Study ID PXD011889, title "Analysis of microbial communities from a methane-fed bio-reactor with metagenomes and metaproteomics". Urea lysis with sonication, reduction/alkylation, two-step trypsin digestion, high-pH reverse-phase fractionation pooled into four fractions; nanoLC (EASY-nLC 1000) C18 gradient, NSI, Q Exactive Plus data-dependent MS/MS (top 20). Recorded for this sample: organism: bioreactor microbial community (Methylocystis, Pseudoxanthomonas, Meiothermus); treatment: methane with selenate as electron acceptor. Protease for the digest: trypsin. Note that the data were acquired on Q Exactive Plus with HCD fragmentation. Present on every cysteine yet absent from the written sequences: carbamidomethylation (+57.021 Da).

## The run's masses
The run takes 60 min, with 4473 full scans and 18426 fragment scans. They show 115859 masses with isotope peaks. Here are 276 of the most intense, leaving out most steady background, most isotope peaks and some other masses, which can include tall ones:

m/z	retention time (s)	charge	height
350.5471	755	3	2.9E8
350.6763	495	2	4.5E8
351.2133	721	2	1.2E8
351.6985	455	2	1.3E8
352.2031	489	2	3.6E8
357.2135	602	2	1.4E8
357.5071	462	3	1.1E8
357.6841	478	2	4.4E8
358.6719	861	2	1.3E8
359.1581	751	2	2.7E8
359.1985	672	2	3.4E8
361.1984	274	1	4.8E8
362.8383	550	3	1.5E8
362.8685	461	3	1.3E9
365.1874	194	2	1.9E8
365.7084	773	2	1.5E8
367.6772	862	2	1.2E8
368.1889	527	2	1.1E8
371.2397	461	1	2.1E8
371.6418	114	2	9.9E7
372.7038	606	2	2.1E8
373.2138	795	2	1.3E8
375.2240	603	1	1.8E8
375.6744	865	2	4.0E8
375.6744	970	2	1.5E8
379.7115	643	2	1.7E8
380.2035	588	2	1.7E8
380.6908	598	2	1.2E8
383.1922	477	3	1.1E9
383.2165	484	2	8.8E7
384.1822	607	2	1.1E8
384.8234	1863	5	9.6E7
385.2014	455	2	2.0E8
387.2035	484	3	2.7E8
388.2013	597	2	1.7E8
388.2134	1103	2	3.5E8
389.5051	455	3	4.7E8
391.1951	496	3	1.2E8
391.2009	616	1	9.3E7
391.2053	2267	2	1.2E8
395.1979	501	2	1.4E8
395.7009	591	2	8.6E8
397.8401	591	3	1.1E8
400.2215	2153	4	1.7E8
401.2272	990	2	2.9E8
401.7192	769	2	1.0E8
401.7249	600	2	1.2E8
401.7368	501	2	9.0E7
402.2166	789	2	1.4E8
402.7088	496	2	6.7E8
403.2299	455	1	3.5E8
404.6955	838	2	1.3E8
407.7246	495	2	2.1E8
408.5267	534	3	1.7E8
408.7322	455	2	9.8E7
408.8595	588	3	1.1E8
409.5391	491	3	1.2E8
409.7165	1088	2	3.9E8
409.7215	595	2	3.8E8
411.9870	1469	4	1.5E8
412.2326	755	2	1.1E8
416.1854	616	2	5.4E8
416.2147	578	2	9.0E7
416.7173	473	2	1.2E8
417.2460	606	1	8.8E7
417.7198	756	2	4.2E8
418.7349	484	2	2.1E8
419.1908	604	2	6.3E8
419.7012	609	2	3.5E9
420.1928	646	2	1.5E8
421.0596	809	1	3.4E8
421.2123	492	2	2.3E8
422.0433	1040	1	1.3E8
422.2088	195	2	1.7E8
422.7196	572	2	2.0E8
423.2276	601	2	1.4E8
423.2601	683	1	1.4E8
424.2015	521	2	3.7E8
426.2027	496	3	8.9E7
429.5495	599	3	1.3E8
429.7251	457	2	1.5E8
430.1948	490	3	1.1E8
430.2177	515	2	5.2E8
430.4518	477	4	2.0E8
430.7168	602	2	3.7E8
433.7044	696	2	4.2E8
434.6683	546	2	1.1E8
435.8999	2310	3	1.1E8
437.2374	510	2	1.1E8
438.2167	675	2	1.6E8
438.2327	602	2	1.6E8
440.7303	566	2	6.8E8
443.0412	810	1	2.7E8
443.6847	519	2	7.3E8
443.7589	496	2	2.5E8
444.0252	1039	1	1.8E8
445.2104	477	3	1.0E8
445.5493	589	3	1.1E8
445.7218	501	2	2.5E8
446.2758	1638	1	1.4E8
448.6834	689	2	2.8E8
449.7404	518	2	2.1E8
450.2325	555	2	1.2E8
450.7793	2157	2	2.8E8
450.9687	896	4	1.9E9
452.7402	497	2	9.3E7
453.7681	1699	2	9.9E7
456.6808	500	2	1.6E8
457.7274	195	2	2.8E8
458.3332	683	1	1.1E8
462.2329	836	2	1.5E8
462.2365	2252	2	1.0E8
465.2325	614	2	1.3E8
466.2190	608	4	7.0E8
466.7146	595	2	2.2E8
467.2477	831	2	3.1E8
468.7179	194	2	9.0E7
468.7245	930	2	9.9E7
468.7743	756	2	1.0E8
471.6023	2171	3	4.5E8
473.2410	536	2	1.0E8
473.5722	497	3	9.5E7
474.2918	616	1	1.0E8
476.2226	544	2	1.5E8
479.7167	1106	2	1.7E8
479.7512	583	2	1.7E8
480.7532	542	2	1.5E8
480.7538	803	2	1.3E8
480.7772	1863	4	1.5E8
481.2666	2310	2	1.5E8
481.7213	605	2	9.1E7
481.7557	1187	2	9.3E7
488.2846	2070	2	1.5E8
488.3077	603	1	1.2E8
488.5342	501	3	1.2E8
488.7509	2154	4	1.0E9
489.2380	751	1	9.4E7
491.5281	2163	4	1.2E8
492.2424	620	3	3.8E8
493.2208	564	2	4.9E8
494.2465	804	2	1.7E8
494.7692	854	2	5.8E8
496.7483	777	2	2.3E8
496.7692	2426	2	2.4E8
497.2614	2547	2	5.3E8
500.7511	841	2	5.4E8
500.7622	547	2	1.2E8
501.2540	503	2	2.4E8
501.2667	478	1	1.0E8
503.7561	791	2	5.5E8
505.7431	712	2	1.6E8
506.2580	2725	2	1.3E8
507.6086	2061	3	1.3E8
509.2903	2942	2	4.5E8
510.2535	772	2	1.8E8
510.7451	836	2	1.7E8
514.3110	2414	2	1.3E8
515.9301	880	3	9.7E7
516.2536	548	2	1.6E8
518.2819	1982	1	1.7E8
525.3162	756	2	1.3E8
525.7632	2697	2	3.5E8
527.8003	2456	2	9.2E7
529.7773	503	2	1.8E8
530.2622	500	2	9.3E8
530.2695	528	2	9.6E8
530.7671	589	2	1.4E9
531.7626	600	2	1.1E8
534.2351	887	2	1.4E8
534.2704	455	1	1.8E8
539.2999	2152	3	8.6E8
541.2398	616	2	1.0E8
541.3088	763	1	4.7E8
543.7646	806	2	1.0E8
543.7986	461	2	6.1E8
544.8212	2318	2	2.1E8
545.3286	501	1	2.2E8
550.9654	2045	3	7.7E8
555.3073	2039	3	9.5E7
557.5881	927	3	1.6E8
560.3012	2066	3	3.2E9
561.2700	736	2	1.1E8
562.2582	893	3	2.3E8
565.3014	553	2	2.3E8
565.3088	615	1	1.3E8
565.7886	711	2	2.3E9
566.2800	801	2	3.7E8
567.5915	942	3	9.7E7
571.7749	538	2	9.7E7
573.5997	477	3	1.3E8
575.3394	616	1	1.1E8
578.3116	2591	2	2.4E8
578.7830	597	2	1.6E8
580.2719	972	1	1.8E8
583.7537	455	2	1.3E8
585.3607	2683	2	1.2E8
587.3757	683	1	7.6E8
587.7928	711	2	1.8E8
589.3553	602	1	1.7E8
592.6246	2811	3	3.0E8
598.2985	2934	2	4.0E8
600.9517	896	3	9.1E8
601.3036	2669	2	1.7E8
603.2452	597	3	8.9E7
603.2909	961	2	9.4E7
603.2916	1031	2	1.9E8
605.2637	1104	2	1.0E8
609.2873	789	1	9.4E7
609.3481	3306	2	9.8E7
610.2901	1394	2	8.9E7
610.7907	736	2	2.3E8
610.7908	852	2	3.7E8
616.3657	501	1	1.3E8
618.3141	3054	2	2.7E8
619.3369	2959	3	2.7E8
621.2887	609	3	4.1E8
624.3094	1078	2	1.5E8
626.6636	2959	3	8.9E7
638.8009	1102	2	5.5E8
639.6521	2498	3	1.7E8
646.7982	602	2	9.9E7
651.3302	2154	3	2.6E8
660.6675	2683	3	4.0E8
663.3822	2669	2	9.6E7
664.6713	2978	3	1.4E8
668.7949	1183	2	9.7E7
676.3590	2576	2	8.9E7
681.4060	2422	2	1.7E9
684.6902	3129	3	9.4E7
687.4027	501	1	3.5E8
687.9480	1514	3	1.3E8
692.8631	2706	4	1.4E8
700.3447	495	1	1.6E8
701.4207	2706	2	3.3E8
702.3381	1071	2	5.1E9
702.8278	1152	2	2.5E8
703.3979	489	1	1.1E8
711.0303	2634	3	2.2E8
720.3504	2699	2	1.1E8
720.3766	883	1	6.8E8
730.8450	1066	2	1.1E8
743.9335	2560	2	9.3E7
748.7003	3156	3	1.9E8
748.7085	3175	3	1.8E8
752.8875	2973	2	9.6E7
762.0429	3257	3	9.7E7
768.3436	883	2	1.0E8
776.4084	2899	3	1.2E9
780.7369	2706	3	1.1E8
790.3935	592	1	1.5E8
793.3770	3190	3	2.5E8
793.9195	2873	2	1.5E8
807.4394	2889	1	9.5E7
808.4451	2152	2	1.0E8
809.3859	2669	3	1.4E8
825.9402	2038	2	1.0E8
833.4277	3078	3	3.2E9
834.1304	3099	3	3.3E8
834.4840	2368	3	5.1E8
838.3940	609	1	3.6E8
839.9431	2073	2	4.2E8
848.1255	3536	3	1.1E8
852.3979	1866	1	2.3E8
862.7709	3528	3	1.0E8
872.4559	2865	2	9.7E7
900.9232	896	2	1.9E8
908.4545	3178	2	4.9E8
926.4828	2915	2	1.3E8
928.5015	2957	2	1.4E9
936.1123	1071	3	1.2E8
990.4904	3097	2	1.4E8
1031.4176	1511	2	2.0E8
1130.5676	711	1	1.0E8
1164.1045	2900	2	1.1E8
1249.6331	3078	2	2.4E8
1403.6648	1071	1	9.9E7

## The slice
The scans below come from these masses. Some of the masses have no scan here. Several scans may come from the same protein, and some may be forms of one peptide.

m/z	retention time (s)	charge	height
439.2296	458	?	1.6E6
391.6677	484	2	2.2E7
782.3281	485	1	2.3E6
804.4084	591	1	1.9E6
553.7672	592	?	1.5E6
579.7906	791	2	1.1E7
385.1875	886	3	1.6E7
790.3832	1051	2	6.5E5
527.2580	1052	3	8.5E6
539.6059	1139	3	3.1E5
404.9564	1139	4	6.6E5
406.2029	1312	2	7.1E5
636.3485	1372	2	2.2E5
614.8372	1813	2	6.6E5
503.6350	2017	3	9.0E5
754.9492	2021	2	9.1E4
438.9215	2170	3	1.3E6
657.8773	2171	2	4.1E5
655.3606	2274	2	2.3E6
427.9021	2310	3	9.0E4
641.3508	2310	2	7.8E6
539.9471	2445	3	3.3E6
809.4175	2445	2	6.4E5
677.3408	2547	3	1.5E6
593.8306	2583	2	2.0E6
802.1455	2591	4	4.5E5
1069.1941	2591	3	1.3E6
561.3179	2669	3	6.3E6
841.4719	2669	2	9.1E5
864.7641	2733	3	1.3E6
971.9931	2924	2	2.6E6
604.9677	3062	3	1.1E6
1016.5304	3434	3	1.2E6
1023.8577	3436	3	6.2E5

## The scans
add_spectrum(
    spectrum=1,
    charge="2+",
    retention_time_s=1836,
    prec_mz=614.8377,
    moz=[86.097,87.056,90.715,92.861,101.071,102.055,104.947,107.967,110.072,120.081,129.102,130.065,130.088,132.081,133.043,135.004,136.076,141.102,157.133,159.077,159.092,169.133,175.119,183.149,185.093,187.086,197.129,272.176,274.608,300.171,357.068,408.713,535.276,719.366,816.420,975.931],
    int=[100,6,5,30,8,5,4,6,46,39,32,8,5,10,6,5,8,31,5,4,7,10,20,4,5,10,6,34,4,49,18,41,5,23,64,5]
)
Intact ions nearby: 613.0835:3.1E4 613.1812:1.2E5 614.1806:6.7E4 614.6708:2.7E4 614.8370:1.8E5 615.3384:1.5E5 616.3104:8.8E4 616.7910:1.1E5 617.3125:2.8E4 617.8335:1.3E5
Peptide candidates: unidentified

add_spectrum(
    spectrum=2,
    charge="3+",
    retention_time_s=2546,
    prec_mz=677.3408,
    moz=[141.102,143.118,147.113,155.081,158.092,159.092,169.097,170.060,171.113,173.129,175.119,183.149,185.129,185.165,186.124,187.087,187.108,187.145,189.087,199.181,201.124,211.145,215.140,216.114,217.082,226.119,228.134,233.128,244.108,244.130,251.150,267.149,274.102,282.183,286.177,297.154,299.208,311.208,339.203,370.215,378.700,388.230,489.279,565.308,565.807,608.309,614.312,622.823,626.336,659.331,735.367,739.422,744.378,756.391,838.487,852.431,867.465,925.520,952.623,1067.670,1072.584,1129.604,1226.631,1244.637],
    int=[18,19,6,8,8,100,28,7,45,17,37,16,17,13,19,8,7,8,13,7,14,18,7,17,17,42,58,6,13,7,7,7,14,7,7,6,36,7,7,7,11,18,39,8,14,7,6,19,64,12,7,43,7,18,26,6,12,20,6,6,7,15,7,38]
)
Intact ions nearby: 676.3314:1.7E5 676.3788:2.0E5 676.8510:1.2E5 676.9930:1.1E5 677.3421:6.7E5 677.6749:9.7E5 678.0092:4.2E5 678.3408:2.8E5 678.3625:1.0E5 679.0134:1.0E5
Peptide candidates:
#1 LGGVSEGWN(deam)GFSVLHTAAAR, probability 99%
Source protein: NADH-quinone oxidoreductase (LMG27198_15030, A0A9W6LRK9, Methylocystis echinoides)
Explained peaks: W immonium = 159.092; y6 = 626.336; b3 = 228.134; b2 = 171.113; y7 = 739.422; int(GVS-H2O) = 226.119; y5 = 489.279; y12 = 1244.637; y1 = 175.119; int(VS-H2O) = 169.097; y8 = 838.487; y9 = 925.520; a2 = 143.118; y12++ = 622.823; y4 = 388.230; int(SE) = 217.082; int(GW-CO) = 216.114; y11 = 1129.604; int(SEG) = 274.102; int(SE-CO) = 189.087; int(GW) = 244.108; y11++ = 565.308; y1-NH3 = 158.092; y10 = 1072.584; y14++ = 744.378; int(GVS) = 244.130; y12-H2O = 1226.631; y7++ = 370.215; int(LH) = 251.150; int(VS) = 187.108; y14-H2O++ = 735.367; y12-NH3++ = 614.312

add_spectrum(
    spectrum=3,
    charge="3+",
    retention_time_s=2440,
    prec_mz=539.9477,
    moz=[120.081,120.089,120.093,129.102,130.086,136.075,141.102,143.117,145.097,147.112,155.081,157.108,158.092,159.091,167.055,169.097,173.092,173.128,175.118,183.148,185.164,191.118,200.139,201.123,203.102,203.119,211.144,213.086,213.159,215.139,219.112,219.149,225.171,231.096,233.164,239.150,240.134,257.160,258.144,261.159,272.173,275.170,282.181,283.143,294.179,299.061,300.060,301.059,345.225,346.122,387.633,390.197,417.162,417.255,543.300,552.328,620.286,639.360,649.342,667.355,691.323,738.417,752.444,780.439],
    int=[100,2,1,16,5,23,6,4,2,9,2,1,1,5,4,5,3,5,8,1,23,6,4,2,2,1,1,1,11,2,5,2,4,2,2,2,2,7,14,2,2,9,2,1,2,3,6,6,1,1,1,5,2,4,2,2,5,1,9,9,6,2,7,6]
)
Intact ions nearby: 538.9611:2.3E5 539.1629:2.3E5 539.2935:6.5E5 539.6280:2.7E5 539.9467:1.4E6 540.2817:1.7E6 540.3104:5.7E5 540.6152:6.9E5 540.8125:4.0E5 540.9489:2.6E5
Peptide candidates:
#1 RLFYSLFATEDQK, probability 99%
Source protein: enoyl-CoA hydratase (LMG27198_28830, A0A9W6LSX1, Methylocystis echinoides)
Explained peaks: F immonium = 120.081; Y immonium = 136.075; y1-H2O = 129.102; y2-NH3 = 258.144; b5-H2O = 649.342; b5 = 667.355; y1 = 147.112; y2 = 275.170; a6 = 752.444; y2-H2O = 257.160; b6 = 780.439; y6 = 691.323; int(FA-CO) = 191.118; y5 = 620.286; y1-NH3 = 130.086; y3 = 390.197; int(SL-CO) = 173.128; int(FA) = 219.112; b3 = 417.255; int(AT) = 173.092; int(SL) = 201.123; int(AT-H2O) = 155.081; int(LF-CO) = 233.164; int(TE) = 231.096; int(TE-CO) = 203.102; int(LF) = 261.159; int(ATED) = 417.162; int(AT-CO) = 145.097; a5 = 639.360; int(TED) = 346.122; int(TE-H2O) = 213.086

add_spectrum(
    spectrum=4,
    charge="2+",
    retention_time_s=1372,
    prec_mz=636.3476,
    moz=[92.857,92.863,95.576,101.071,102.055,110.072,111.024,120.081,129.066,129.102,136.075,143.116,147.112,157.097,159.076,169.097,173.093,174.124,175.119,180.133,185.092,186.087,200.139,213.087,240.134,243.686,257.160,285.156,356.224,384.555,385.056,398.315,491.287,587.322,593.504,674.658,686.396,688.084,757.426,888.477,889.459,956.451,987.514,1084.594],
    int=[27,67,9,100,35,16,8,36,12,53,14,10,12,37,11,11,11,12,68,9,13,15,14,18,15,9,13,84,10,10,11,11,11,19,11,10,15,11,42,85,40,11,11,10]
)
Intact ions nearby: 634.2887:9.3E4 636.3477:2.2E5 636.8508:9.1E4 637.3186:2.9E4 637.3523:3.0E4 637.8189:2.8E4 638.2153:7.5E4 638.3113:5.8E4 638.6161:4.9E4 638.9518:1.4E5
Peptide candidates:
#1 VGQVMAVQANVR, probability 98%
Source protein: a variant or close relative of Complex I NDUFA9 subunit family protein (F7D13_10435, A0ABX6EI10, Methylocystis rosea)
Explained peaks: Q immonium = 101.071; y8 = 888.477; b3 = 285.156; y1 = 175.119; a2 = 129.102; y7 = 757.426; b2 = 157.097; y5 = 587.322; y6 = 686.396; a3 = 257.160

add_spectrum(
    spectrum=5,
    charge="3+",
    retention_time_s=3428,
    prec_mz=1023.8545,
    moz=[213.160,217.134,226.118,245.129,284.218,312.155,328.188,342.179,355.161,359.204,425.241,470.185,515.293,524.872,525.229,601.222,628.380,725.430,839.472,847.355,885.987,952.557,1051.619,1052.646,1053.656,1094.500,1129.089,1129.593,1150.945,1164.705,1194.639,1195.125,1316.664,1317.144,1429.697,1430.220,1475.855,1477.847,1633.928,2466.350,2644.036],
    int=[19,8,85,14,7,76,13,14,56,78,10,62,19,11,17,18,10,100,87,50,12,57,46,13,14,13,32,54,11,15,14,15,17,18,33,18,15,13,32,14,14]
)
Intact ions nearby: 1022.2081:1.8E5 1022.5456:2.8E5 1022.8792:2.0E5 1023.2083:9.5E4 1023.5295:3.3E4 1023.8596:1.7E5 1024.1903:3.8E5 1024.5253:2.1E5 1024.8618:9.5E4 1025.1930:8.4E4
Peptide candidates:
#1 IVPQEDMPFLEDGTPVDIVLNPLGVPSR plus a sodium ion in place of a proton (+21.982 Da), site not determined, probability 90%
Source protein: DNA-directed RNA polymerase subunit beta (rpoB, A0ABX6EIZ4, Methylocystis rosea)
Explained peaks: y7 = 725.430; y8 = 839.472; int(PQ) = 226.118; y3 = 359.204; int(PVD) = 312.155; int(PQED) = 470.185; y9 = 952.557; int(PQE) = 355.161; y21++ isotope = 1129.593; y10 = 1051.619; y21++ = 1129.089; y16 = 1633.928; y5 = 515.293; b2 = 213.160; y24++ = 1316.664; y14 = 1475.855; y11 = 1164.705; y2-NH3 = 245.129; y3-NH3 = 342.179; int(VDI) = 328.188; y6 = 628.380; int(PVDI) = 425.241

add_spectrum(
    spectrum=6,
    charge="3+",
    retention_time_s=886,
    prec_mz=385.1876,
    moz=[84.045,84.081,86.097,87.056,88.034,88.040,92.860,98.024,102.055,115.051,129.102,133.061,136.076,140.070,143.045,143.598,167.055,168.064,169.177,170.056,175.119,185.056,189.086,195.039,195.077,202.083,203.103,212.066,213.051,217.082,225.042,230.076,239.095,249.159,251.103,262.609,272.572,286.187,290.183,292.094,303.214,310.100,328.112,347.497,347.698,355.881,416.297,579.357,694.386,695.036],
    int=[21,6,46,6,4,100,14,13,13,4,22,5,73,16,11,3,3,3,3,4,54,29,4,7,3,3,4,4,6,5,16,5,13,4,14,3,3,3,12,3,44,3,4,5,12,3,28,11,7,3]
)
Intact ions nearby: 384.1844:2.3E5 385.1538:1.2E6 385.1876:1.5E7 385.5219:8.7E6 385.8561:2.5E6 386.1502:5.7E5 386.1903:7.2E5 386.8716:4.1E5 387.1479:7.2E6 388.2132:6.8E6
Peptide candidates:
#1 DNETDYIKR, probability 99%
Source protein: Signal peptidase I (sipF, A0A9W6GWH3, Methylocystis echinoides)
Explained peaks: a1 = 88.040; Y immonium = 136.076; y1 = 175.119; L/I immonium = 86.097; y2 = 303.214; y3 = 416.297; E-H2O immonium = 84.045; E immonium = 102.055; y5++ = 347.698; y4++ = 290.183; y4 = 579.357; y5 = 694.386; b2-NH3 = 213.051; K-NH3 immonium = 84.081; N immonium = 87.056; int(TD) = 217.082; b2 = 230.076; int(TD-CO) = 189.086; b2-H2O = 212.066; y2-NH3++ = 143.598; a2 = 202.083; y2-NH3 = 286.187

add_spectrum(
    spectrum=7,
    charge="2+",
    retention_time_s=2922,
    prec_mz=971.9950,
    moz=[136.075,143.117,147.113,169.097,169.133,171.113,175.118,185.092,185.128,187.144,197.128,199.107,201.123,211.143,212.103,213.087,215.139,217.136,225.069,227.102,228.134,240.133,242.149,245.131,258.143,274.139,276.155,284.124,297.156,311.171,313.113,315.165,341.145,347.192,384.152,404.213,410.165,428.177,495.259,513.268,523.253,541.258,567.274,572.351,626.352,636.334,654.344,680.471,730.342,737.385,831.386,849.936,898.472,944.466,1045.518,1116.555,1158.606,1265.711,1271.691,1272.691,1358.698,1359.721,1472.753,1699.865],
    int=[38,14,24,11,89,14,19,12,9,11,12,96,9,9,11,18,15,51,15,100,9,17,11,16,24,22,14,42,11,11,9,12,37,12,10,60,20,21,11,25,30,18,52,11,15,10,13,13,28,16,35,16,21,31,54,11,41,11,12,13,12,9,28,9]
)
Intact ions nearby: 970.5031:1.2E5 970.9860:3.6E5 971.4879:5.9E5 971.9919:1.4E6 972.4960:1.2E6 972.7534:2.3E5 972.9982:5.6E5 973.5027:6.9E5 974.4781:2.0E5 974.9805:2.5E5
Peptide candidates: unassigned

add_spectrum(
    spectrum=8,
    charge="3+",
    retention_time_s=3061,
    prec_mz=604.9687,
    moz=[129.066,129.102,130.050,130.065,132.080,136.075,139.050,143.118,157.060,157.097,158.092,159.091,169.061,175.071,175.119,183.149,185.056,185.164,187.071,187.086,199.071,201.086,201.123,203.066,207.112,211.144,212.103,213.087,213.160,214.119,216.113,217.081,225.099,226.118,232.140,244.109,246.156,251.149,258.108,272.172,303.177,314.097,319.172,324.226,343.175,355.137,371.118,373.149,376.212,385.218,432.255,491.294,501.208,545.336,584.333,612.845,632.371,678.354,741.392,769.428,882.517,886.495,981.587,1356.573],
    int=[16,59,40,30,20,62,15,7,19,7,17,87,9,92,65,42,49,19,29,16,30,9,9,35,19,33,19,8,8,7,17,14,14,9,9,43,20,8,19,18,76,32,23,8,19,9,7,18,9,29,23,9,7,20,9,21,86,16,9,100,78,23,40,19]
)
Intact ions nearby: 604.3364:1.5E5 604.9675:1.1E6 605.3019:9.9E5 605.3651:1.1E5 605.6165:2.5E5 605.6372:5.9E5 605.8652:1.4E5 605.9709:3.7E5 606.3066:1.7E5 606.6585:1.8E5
Peptide candidates:
#1 DSEGAEGWVLHSLLSGR, probability 99%
Source protein: SH3 domain-containing protein (F7D13_10085, A0ABX6EHV5, Methylocystis rosea)
Explained peaks: y7 = 769.428; a2 = 175.071; W immonium = 159.091; y6 = 632.371; y8 = 882.517; y1 = 175.119; b2-H2O = 185.056; int(GW) = 244.109; y9 = 981.587; b2 = 203.066; b3-H2O = 314.097; int(SE-H2O) = 199.071; int(EG) = 187.071; y7++ = 385.218; y4 = 432.255; y3 = 319.172; y11++ = 612.845; y5 = 545.336; int(EGA) = 258.108; int(VL-CO) = 185.164; int(GWV) = 343.175; int(EGW) = 373.149; int(GW-CO) = 216.113; y1-NH3 = 158.092; int(GA) = 129.066; int(HS) = 225.099; int(SE) = 217.081; int(AE) = 201.086; int(SL) = 201.123; int(EGW-H2O) = 355.137; int(EG-H2O) = 169.061; y9++ = 491.294; y14++ = 741.392; y10++ = 584.333; y2 = 232.140; y7-H2O++ = 376.212; int(LH) = 251.149; int(VL) = 213.160; b4-H2O = 371.118

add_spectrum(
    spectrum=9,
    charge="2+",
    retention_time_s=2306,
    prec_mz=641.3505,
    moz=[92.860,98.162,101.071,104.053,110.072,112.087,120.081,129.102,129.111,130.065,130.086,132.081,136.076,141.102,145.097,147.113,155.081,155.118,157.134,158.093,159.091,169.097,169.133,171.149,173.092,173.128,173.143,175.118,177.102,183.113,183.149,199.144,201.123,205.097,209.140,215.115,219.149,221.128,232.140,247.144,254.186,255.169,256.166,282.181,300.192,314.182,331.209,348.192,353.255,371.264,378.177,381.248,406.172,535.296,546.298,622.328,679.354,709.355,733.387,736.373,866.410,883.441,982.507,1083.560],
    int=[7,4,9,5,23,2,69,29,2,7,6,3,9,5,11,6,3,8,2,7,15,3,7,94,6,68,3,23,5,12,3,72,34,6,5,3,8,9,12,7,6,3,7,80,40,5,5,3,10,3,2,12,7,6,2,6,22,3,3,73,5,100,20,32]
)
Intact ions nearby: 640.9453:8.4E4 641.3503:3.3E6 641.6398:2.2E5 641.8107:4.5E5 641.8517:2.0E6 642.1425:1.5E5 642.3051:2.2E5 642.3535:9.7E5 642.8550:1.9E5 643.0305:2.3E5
Peptide candidates:
#1 VVTVFGGSGFVGR, probability 99%
Source protein: Complex I NDUFA9 subunit family protein (F7D13_10435, A0ABX6EI10, Methylocystis rosea)
Explained peaks: y9 = 883.441; a2 = 171.149; b3-H2O = 282.181; y8 = 736.373; b2 = 199.144; F immonium = 120.081; int(VT-CO) = 173.128; b3 = 300.192; int(VT) = 201.123; y11 = 1083.560; y1 = 175.118; y7 = 679.354; y10 = 982.507; b4-H2O = 381.248; int(VT-H2O) = 183.113; y2 = 232.140; int(VF-CO) = 219.149; y1-NH3 = 158.093; int(VF) = 247.144; y5 = 535.296; int(FG) = 205.097; y6 = 622.328; int(FG-CO) = 177.102; y3 = 331.209; y3-NH3 = 314.182; y9-NH3 = 866.410; int(TVF) = 348.192; y2-NH3 = 215.115; R-NH3 immonium = 112.087

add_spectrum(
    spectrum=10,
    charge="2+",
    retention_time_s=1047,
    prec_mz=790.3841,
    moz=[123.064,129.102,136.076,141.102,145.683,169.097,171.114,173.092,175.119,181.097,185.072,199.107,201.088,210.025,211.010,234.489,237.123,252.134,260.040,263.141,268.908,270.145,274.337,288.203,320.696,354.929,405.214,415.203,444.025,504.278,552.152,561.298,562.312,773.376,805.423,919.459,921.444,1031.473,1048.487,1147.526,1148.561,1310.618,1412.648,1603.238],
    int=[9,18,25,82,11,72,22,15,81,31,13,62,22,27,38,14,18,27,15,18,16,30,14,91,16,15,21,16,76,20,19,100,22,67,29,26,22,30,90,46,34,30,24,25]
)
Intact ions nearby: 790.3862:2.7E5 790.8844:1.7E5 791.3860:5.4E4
Peptide candidates:
#1 APTYVEDKDSGELR, probability 99%
Source protein: Large ribosomal subunit protein bL32 (rpmF, A0A9W6GT62, Methylocystis echinoides)
Explained peaks: y5 = 561.298; y2 = 288.203; y9 = 1048.487; a2 = 141.102; y1 = 175.119; b2 = 169.097; int(PT) = 199.107; int(PT-H2O) = 181.097; y11 = 1310.618; b3 = 270.145; y9-NH3 = 1031.473; b3-H2O = 252.134; y8 = 919.459; Y immonium = 136.076; int(PT-CO) = 171.114; int(YV) = 263.141; b4-H2O = 415.203

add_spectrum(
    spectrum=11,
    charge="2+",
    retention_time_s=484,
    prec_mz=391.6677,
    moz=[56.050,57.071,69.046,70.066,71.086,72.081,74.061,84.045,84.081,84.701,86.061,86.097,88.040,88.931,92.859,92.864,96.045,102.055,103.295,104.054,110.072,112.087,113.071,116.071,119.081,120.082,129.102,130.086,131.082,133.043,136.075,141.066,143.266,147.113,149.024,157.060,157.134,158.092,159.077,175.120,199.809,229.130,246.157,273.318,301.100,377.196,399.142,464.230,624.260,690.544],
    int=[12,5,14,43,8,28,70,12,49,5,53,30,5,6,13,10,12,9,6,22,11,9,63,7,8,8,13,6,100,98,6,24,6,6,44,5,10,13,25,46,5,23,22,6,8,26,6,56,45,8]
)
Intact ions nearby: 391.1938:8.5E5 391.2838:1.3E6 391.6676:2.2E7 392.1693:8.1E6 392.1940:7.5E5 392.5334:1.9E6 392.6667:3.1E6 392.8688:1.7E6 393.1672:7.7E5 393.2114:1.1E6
Peptide candidates:
#1 GTCSMAR, probability 98%
Source protein: Peptidyl-prolyl cis-trans isomerase (ppiB, A0A9W6GUU6, Methylocystis echinoides)
Explained peaks: a2 = 131.082; C(cam) immonium = 133.043; T immonium = 74.061; y4 = 464.230; y1 = 175.120; y5 = 624.260; y3 = 377.196; b2 = 159.077; b2-H2O = 141.066; y2-NH3 = 229.130; M immonium = 104.054; y2 = 246.157; y1-NH3 = 158.092; R-NH3 immonium = 112.087; b3-H2O = 301.100

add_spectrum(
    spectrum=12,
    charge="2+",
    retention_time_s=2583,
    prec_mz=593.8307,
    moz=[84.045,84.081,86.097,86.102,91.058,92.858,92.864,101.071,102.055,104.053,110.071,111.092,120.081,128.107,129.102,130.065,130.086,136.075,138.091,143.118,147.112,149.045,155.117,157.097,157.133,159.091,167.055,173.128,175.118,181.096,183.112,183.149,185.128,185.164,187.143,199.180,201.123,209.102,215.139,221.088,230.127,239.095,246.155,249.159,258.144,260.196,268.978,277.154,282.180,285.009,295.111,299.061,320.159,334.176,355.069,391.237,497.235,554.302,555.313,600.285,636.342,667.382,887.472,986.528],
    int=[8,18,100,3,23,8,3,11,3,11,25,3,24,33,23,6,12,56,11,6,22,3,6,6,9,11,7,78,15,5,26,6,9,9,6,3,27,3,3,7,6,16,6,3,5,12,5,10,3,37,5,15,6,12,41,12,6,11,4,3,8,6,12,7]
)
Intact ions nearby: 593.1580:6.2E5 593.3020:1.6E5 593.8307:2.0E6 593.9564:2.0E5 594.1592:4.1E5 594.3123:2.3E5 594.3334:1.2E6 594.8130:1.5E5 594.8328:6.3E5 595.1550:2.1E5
Peptide candidates:
#1 VTVGYIYMLK, probability 99%
Source protein: DNA-directed RNA polymerase subunit beta (rpoB, A0ABX6EIZ4, Methylocystis rosea)
Explained peaks: L/I immonium = 86.097; a2 = 173.128; Y immonium = 136.075; b2 = 201.123; b2-H2O = 183.112; y1-H2O = 129.102; y1 = 147.112; K-NH3 immonium = 84.081; y1-NH3 = 130.086; y2 = 260.196; y7 = 887.472; y3 = 391.237; int(GYI) = 334.176; M immonium = 104.053; y4 = 554.302; int(YI) = 277.154; y8 = 986.528; int(VGY) = 320.159; int(VG) = 157.097; int(GYIY) = 497.235; y5 = 667.382; int(YM) = 295.111; int(TVG) = 258.144; int(YI-CO) = 249.159; b3-H2O = 282.180

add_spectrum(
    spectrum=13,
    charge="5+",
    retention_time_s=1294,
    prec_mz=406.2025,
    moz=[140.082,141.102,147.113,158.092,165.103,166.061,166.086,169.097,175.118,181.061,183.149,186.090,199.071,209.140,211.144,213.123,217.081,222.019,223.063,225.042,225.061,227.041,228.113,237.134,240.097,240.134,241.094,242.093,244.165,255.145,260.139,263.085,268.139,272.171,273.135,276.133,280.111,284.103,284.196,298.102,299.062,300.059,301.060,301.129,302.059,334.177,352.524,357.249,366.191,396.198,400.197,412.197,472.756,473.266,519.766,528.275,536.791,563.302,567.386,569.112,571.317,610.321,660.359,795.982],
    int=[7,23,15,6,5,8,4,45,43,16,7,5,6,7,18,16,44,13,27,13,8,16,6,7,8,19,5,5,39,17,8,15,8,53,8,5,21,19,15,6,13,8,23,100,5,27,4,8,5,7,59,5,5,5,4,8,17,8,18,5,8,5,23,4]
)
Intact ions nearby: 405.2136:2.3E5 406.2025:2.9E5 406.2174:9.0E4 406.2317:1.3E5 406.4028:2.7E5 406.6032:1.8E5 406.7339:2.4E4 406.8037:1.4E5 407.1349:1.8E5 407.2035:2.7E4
Peptide candidates:
#1 YHVFTCFQQRPPGHPR, probability 99%
Source protein: Ferredoxin (fer2, A0A9W6LT26, Methylocystis echinoides)
Explained peaks: b2 = 301.129; b3 = 400.197; y2 = 272.171; y1 = 175.118; y6 = 660.359; y2-NH3 = 255.145; y9++ = 536.791; y5 = 563.302; y9-NH3++ = 528.275; a2 = 273.135; y1-NH3 = 158.092; y8++ = 472.756; y10++ = 610.321

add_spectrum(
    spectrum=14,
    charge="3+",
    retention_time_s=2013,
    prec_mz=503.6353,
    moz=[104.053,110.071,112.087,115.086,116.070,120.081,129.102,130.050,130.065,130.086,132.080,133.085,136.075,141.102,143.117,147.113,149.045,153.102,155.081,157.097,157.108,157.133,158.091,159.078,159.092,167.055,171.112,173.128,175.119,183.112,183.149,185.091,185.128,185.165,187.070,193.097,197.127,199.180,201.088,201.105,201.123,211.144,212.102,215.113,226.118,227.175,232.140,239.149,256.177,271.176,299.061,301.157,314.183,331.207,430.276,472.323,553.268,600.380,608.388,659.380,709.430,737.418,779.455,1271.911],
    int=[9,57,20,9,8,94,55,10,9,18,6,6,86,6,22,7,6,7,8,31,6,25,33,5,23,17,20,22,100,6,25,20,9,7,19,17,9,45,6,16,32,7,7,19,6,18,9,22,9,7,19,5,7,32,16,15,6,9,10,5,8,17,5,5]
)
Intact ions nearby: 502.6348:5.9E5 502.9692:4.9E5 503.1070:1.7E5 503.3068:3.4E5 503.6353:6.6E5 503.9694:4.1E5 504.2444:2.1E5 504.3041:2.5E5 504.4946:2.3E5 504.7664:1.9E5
Peptide candidates:
#1 VRPLAAELGATVVGR, probability 98%
Source protein: Enoyl-[acyl-carrier-protein] reductase [NADH] (fabI_2, A0A9W6LQZ6, Methylocystis echinoides)
Explained peaks: y1 = 175.119; b2-NH3++ = 120.081; y1-NH3 = 158.091; y3 = 331.207; b2-NH3 = 239.149; R-NH3 immonium = 112.087; y2-NH3 = 215.113; y4 = 430.276; b6 = 608.388; b2 = 256.177; y2 = 232.140; y3-NH3 = 314.183; y1-H2O = 157.108; y7 = 659.380

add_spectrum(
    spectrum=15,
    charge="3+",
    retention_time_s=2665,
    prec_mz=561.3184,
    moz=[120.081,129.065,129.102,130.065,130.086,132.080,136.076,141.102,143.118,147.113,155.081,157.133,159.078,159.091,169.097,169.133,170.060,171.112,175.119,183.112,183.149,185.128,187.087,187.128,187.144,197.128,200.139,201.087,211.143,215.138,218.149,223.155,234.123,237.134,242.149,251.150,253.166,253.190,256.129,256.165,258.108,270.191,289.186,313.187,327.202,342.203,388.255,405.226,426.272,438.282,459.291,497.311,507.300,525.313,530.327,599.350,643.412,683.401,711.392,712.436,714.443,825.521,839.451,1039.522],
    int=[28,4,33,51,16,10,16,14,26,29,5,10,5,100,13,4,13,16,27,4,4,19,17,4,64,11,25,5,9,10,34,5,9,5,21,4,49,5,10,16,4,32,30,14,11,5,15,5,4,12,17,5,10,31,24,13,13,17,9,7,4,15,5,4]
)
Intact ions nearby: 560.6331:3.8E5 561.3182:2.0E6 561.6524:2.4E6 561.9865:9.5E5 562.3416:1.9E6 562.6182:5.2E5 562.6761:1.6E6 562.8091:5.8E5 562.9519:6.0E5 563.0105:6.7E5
Peptide candidates:
#1 LRPASWQEALAAVAAK, probability 99%
Source protein: a variant or close relative of NADH-quinone oxidoreductase (LMG27198_15030, A0A9W6LRK9, Methylocystis echinoides)
Explained peaks: W immonium = 159.091; b2-NH3 = 253.166; y2 = 218.149; y1-H2O = 129.102; b2 = 270.191; b5 = 525.313; y3 = 289.186; y1 = 147.113; b3-H2O++ = 175.119; int(AV-CO) = 143.118; y2-H2O = 200.139; y6 = 530.327; int(AAV) = 242.149; int(AL) = 185.128; a6 = 683.401; y5 = 459.291; int(AV) = 171.112; int(ALA) = 256.165; y1-NH3 = 130.086; y4 = 388.255; int(PA-CO) = 141.102; int(AAVA) = 313.187; int(PA) = 169.097; y7 = 643.412; b4 = 438.282; int(ALAA) = 327.202; int(PAS) = 256.129; int(AL-CO) = 157.133; b5-H2O = 507.300; b6 = 711.392; int(EA) = 201.087; b7 = 839.451; y8 = 714.443; int(QE) = 258.108; b9 = 1039.522

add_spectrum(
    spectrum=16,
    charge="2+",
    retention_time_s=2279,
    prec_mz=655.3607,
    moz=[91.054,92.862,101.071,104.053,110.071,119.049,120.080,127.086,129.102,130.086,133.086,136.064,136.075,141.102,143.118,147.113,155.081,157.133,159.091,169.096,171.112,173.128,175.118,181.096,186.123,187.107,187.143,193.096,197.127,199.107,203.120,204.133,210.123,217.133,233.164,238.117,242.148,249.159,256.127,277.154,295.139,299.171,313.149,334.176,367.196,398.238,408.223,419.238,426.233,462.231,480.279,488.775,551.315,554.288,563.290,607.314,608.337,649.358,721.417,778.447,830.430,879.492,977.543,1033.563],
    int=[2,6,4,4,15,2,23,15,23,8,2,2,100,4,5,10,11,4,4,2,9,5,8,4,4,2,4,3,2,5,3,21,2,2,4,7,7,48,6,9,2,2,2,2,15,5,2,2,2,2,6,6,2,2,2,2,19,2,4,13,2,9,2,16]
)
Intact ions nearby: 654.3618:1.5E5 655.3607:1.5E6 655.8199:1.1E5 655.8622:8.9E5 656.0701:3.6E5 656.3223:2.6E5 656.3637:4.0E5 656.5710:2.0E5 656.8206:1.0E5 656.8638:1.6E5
Peptide candidates:
#1 LYGPTGIGALYGK, probability 99%
Source protein: Cysteine desulfurase (csd, A0A9W6GUH4, Methylocystis echinoides)
Explained peaks: Y immonium = 136.075; a2 = 249.159; y1-H2O = 129.102; y2 = 204.133; y6 = 608.337; y11 = 1033.563; y3 = 367.196; int(GP-CO) = 127.086; y8 = 778.447; int(GP) = 155.081; y1 = 147.113; b2 = 277.154; y9 = 879.492; int(GI) = 171.112; y1-NH3 = 130.086; int(GPT-H2O) = 238.117; int(IGA) = 242.148; int(GPT) = 256.127; y4 = 480.279; y10++ = 488.775; int(PT) = 199.107; int(GI-CO) = 143.118; int(PT-H2O) = 181.096; y7 = 721.417; y2-H2O = 186.123; int(GPTG) = 313.149; b3 = 334.176; int(GIGA) = 299.171; int(PTGIG) = 426.233; b9 = 830.430; y5 = 551.315; y2-NH3 = 187.107

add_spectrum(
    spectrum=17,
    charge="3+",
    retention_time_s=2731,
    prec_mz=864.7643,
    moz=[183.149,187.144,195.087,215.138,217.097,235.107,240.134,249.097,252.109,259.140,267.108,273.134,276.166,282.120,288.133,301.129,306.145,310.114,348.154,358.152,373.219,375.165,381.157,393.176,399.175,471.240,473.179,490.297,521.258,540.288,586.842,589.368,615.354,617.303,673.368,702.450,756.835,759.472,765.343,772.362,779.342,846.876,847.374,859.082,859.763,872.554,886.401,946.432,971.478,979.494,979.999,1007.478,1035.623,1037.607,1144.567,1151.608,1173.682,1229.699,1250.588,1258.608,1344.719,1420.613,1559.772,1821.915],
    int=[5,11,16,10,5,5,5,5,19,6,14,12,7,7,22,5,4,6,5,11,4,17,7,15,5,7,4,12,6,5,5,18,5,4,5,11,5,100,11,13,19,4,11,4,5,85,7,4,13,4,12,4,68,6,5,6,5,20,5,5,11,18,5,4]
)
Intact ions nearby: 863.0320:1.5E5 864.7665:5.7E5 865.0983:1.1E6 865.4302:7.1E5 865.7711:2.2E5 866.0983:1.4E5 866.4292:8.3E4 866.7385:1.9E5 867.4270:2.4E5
Peptide candidates:
#1 ALKLYLGSFRN(deam)HGAFHEDCTVR, probability 35%
Source protein: NADPH-dependent 7-cyano-7-deazaguanine reductase (queF, A0A9W6GRE7, Methylocystis echinoides), if the peptide is right
Explained peaks: b7 = 759.472; y6 = 779.342; b5 = 589.368; b6 = 702.450; precursor-NH3+++ = 859.082

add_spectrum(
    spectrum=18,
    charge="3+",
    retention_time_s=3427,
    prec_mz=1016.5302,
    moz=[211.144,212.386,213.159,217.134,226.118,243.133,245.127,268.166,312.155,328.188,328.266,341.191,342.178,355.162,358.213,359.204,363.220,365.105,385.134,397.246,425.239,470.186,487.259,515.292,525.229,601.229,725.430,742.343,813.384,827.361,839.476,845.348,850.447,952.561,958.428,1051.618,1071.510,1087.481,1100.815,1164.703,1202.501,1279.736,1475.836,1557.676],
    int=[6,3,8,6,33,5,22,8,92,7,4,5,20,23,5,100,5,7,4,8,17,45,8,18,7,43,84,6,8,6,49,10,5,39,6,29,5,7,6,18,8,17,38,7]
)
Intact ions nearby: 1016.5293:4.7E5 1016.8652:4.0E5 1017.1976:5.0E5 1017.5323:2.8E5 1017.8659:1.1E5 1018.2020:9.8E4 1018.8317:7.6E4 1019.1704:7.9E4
Compared with scan 5, this peptide measures about 21.97 Da lighter. Recurring here: scan 5's y3, y5, y7, y8, y9, y10, y11 and y14.
Peptide candidates:
#1 IVPQEDMPFLEDGTPVDIVLNPLGVPSR, probability 90%
Source protein: DNA-directed RNA polymerase subunit beta (rpoB, A0ABX6EIZ4, Methylocystis rosea)
Explained peaks: y3 = 359.204; int(PVD) = 312.155; y7 = 725.430; y8 = 839.476; int(PQED) = 470.186; int(PQEDM) = 601.229; y9 = 952.561; y14 = 1475.836; int(PQ) = 226.118; y10 = 1051.618; int(PQE) = 355.162; y2-NH3 = 245.127; y3-NH3 = 342.178; y11 = 1164.703; y5 = 515.292; y12 = 1279.736; int(PVDI) = 425.239; b2 = 213.159; b7 = 813.384; int(PLG) = 268.166; int(VDI) = 328.188; int(PL) = 211.144; int(PFL) = 358.213; y3-H2O = 341.191; int(LE) = 243.133; y7++ = 363.220

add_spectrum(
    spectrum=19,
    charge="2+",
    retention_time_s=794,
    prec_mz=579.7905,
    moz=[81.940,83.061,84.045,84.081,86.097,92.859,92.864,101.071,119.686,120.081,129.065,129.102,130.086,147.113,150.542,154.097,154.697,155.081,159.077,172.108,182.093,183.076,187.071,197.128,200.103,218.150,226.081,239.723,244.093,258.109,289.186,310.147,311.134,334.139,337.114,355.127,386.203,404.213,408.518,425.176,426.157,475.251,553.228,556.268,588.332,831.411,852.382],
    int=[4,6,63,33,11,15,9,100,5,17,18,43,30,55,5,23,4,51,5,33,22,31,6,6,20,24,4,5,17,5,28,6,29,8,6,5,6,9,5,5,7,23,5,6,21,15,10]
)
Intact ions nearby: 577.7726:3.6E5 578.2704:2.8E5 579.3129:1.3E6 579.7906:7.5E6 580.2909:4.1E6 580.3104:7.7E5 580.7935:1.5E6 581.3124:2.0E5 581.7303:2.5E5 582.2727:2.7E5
Peptide candidates:
#1 QAQDQIADAAK, probability 99%
Source protein: Small ribosomal subunit protein uS2 (rpsB, A0A9W6LSQ0, Methylocystis echinoides)
Explained peaks: a1 = 101.071; Q-NH3 immonium = 84.045; y1 = 147.113; y1-H2O = 129.102; a2 = 172.108; K-NH3 immonium = 84.081; b2-NH3 = 183.076; y1-NH3 = 130.086; b3-NH3 = 311.134; y3 = 289.186; y2 = 218.150; y5 = 475.251; b2-H2O = 182.093; y6 = 588.332; b2 = 200.103; int(QD) = 244.093; y8 = 831.411; L/I immonium = 86.097; b8-H2O = 852.382; y4 = 404.213; b4-NH3 = 426.157; int(AD) = 187.071; b3-H2O = 310.147; y4-H2O = 386.203; b4-H2O = 425.176; int(ADA) = 258.109; int(AD-CO) = 159.077

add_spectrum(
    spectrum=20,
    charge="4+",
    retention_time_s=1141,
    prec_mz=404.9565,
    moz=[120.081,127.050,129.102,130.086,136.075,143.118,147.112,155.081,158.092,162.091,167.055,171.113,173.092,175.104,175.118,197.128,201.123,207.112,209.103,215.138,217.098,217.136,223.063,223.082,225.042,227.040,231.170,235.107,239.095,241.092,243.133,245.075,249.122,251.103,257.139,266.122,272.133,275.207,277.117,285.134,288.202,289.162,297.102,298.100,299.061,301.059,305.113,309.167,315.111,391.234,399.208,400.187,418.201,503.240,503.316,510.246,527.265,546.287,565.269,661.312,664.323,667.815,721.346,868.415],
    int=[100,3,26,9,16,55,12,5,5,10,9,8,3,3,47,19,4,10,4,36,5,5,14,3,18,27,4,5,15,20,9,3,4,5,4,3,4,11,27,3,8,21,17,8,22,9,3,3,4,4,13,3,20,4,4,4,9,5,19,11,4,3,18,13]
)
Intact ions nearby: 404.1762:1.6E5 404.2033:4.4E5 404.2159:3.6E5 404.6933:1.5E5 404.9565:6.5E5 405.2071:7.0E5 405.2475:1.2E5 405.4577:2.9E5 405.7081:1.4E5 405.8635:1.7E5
Peptide candidates:
#1 GLLEAGAHFGHQSHR, probability 99%
Source protein: a variant or close relative of Small ribosomal subunit protein uS2 (rpsB, A0A9W6LSQ0, Methylocystis echinoides)
Explained peaks: F immonium = 120.081; a2 = 143.118; y1 = 175.118; y6 = 721.346; y3 = 399.208; y7 = 868.415; y4 = 527.265; b2 = 171.113; y1-NH3 = 158.092; y8++ = 503.240; y5 = 664.323; y4-NH3 = 510.246; int(GAH) = 266.122

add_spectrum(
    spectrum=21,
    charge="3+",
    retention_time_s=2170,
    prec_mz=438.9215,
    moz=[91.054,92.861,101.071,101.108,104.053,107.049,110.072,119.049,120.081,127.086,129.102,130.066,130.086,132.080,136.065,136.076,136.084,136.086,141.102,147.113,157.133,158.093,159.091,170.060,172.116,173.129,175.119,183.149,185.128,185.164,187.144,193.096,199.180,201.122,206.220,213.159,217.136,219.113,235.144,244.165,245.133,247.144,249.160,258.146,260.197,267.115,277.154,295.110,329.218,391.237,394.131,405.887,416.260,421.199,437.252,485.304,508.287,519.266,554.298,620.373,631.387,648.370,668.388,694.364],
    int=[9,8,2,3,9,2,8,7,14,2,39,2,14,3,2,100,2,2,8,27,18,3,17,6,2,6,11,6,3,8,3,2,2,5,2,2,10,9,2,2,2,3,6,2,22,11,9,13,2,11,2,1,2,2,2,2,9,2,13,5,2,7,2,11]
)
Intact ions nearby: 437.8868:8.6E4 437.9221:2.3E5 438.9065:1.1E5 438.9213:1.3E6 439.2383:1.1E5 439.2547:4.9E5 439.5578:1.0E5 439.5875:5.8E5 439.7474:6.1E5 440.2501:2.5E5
Against scan 12, the neutral mass is about 128.10 Da heavier. Shared peaks include scan 12's y1, y2, y3 and y4. Moved by the same mass: that scan's b2 to 329.218 (b3 here).
Peptide candidates:
#1 KVTVGYIYMLK, probability 99%
Source protein: DNA-directed RNA polymerase subunit beta (rpoB, A0ABX6EIZ4, Methylocystis rosea)
Explained peaks: Y immonium = 136.076; y1-H2O = 129.102; y1 = 147.113; y2 = 260.197; y1-NH3 = 130.086; y4 = 554.298; y3 = 391.237; M immonium = 104.053; b6 = 648.370; a6 = 620.373; a1 = 101.108; int(TVG) = 258.146; b3 = 329.218; b5 = 485.304

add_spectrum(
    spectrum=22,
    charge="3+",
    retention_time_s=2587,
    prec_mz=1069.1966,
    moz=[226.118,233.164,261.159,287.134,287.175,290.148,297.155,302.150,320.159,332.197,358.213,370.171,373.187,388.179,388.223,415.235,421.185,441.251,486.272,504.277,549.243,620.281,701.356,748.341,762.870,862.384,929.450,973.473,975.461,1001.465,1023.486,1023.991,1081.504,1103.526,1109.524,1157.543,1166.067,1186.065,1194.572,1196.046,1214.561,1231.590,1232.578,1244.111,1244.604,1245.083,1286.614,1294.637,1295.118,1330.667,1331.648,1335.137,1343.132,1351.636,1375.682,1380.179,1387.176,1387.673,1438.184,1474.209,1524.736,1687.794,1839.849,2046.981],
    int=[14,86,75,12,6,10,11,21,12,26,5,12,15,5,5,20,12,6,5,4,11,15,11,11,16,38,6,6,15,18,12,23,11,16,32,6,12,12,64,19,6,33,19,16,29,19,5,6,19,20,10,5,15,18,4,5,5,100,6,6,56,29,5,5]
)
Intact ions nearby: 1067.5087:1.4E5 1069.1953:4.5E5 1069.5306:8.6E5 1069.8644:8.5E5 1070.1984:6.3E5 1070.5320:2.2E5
Peptide candidates:
#1 LFATANTVGLGDTSGLYHGVQQINQAQMDR, probability 99%
Source protein: Cobaltochelatase subunit CobS (cobS_1, A0A9W6GQT1, Methylocystis echinoides)
Explained peaks: y12 = 1387.673; a2 = 233.164; b2 = 261.159; y22++ = 1194.572; y13 = 1524.736; y7 = 862.384; y10 = 1231.590; y20++ = 1109.524; b13-NH3 = 1244.604; y14 = 1687.794; b3 = 332.197; y18++ isotope = 1023.991; int(FAT-H2O) = 302.150; b4-H2O = 415.235; y11 = 1330.667; y25++ = 1351.636; y9 = 1103.526; y23++ = 1244.111; y13++ = 762.870; y8 = 975.461; y5 = 620.281; y25-NH3++ = 1343.132; int(FAT) = 320.159; y21++ = 1166.067; y3 = 421.185; y18++ = 1023.486; int(TAN) = 287.134; y22-NH3++ = 1186.065; b7-H2O = 701.356; y6 = 748.341; y4 = 549.243; y2 = 290.148; b14-NH3 = 1331.648; y21-NH3++ = 1157.543; y24++ = 1294.637; y10-NH3 = 1214.561; y16++ = 929.450; b5-H2O = 486.272; y26++ = 1387.176; b5 = 504.277

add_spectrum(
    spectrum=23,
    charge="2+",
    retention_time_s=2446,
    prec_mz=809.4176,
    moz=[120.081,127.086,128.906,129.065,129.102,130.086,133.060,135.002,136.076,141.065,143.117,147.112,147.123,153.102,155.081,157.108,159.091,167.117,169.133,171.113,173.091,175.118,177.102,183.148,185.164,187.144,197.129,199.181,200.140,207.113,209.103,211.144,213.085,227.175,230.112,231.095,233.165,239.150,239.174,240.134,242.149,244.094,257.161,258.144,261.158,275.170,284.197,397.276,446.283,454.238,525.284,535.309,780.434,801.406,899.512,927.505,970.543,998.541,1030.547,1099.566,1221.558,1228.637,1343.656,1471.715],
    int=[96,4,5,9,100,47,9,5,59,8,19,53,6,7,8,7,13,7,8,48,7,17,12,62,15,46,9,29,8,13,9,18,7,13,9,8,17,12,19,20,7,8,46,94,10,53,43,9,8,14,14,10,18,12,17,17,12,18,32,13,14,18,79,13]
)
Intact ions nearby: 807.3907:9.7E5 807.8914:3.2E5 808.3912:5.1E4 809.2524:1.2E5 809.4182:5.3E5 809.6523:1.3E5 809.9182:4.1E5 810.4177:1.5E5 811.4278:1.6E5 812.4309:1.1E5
Same neutral mass as scan 3, at another charge and at about the same time. Recurring here: that scan's b6, y1 and y2.
Peptide candidates:
#1 RLFYSLFATEDQK, probability 99%
Source protein: enoyl-CoA hydratase (LMG27198_28830, A0A9W6LSX1, Methylocystis echinoides)
Explained peaks: y1-H2O = 129.102; F immonium = 120.081; y2-NH3 = 258.144; b11 = 1343.656; Y immonium = 136.076; y2 = 275.170; y1 = 147.112; y1-NH3 = 130.086; y2-H2O = 257.161; b8 = 998.541; b6 = 780.434; b10 = 1228.637; b7 = 927.505; a7 = 899.512; b12 = 1471.715; a8 = 970.543

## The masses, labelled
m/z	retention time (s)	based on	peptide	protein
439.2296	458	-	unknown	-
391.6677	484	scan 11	GTCSMAR	ppiB
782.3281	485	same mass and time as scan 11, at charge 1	GTCSMAR	ppiB
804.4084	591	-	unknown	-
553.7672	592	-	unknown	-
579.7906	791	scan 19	QAQDQIADAAK	rpsB
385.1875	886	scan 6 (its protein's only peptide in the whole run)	DNETDYIKR	sipF (rests on one peptide)
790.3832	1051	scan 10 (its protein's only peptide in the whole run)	APTYVEDKDSGELR	rpmF (rests on one peptide)
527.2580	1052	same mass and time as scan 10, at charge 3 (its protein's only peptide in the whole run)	APTYVEDKDSGELR	rpmF (rests on one peptide)
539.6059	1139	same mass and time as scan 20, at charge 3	GLLEAGAHFGHQSHR	a variant or close relative of rpsB
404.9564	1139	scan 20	GLLEAGAHFGHQSHR	a variant or close relative of rpsB
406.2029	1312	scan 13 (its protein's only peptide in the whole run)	YHVFTCFQQRPPGHPR	fer2 (rests on one peptide)
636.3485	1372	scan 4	VGQVMAVQANVR	a variant or close relative of Complex I NDUFA9 subunit family protein (A0ABX6EI10)
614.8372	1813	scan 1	unknown	-
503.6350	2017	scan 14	VRPLAAELGATVVGR	Enoyl-[acyl-carrier-protein] reductase [NADH] (A0A9W6LQZ6)
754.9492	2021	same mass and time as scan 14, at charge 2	VRPLAAELGATVVGR	Enoyl-[acyl-carrier-protein] reductase [NADH] (A0A9W6LQZ6)
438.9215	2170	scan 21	KVTVGYIYMLK	rpoB
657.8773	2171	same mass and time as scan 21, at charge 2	KVTVGYIYMLK	rpoB
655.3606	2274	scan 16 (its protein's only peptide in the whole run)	LYGPTGIGALYGK	csd (rests on one peptide)
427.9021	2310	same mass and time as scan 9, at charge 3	VVTVFGGSGFVGR	Complex I NDUFA9 subunit family protein (A0ABX6EI10)
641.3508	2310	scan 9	VVTVFGGSGFVGR	Complex I NDUFA9 subunit family protein (A0ABX6EI10)
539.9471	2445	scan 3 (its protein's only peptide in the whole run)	RLFYSLFATEDQK	enoyl-CoA hydratase (A0A9W6LSX1) (rests on one peptide)
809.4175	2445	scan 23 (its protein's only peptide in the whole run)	RLFYSLFATEDQK	enoyl-CoA hydratase (A0A9W6LSX1) (rests on one peptide)
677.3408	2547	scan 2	LGGVSEGWN(deam)GFSVLHTAAAR	NADH-quinone oxidoreductase (A0A9W6LRK9)
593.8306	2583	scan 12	VTVGYIYMLK	rpoB
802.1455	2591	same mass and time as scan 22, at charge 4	LFATANTVGLGDTSGLYHGVQQINQAQMDR	Cobaltochelatase subunit CobS (A0A9W6GQT1)
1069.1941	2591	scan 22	LFATANTVGLGDTSGLYHGVQQINQAQMDR	Cobaltochelatase subunit CobS (A0A9W6GQT1)
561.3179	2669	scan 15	LRPASWQEALAAVAAK	a variant or close relative of NADH-quinone oxidoreductase (A0A9W6LRK9)
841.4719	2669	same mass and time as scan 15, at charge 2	LRPASWQEALAAVAAK	a variant or close relative of NADH-quinone oxidoreductase (A0A9W6LRK9)
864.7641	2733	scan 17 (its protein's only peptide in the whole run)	ALKLYLGSFRN(deam)HGAFHEDCTVR (only a guess)	queF, if the peptide is right (rests on one peptide)
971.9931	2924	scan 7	unknown	-
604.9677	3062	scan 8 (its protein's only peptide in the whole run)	DSEGAEGWVLHSLLSGR	SH3 domain-containing protein (A0ABX6EHV5) (rests on one peptide)
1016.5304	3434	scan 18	IVPQEDMPFLEDGTPVDIVLNPLGVPSR	rpoB
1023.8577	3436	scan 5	IVPQEDMPFLEDGTPVDIVLNPLGVPSR plus a sodium ion in place of a proton (+21.982 Da), site not determined	rpoB

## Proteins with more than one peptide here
- Scans 2 and 15: 2 peptides of NADH-quinone oxidoreductase (LMG27198_15030, A0A9W6LRK9, Methylocystis echinoides) or of its close relatives.
- Scans 4 and 9: 2 peptides of Complex I NDUFA9 subunit family protein (F7D13_10435, A0ABX6EI10, Methylocystis rosea) or of its close relatives.
- Scans 5, 12, 18 and 21: 3 peptides of DNA-directed RNA polymerase subunit beta (rpoB, A0ABX6EIZ4, Methylocystis rosea). These scans cover residues 1103-1130 and 1245-1255 of its 1378 residues.
- Scans 19 and 20: 2 peptides of Small ribosomal subunit protein uS2 (rpsB, A0A9W6LSQ0, Methylocystis echinoides) or of its close relatives.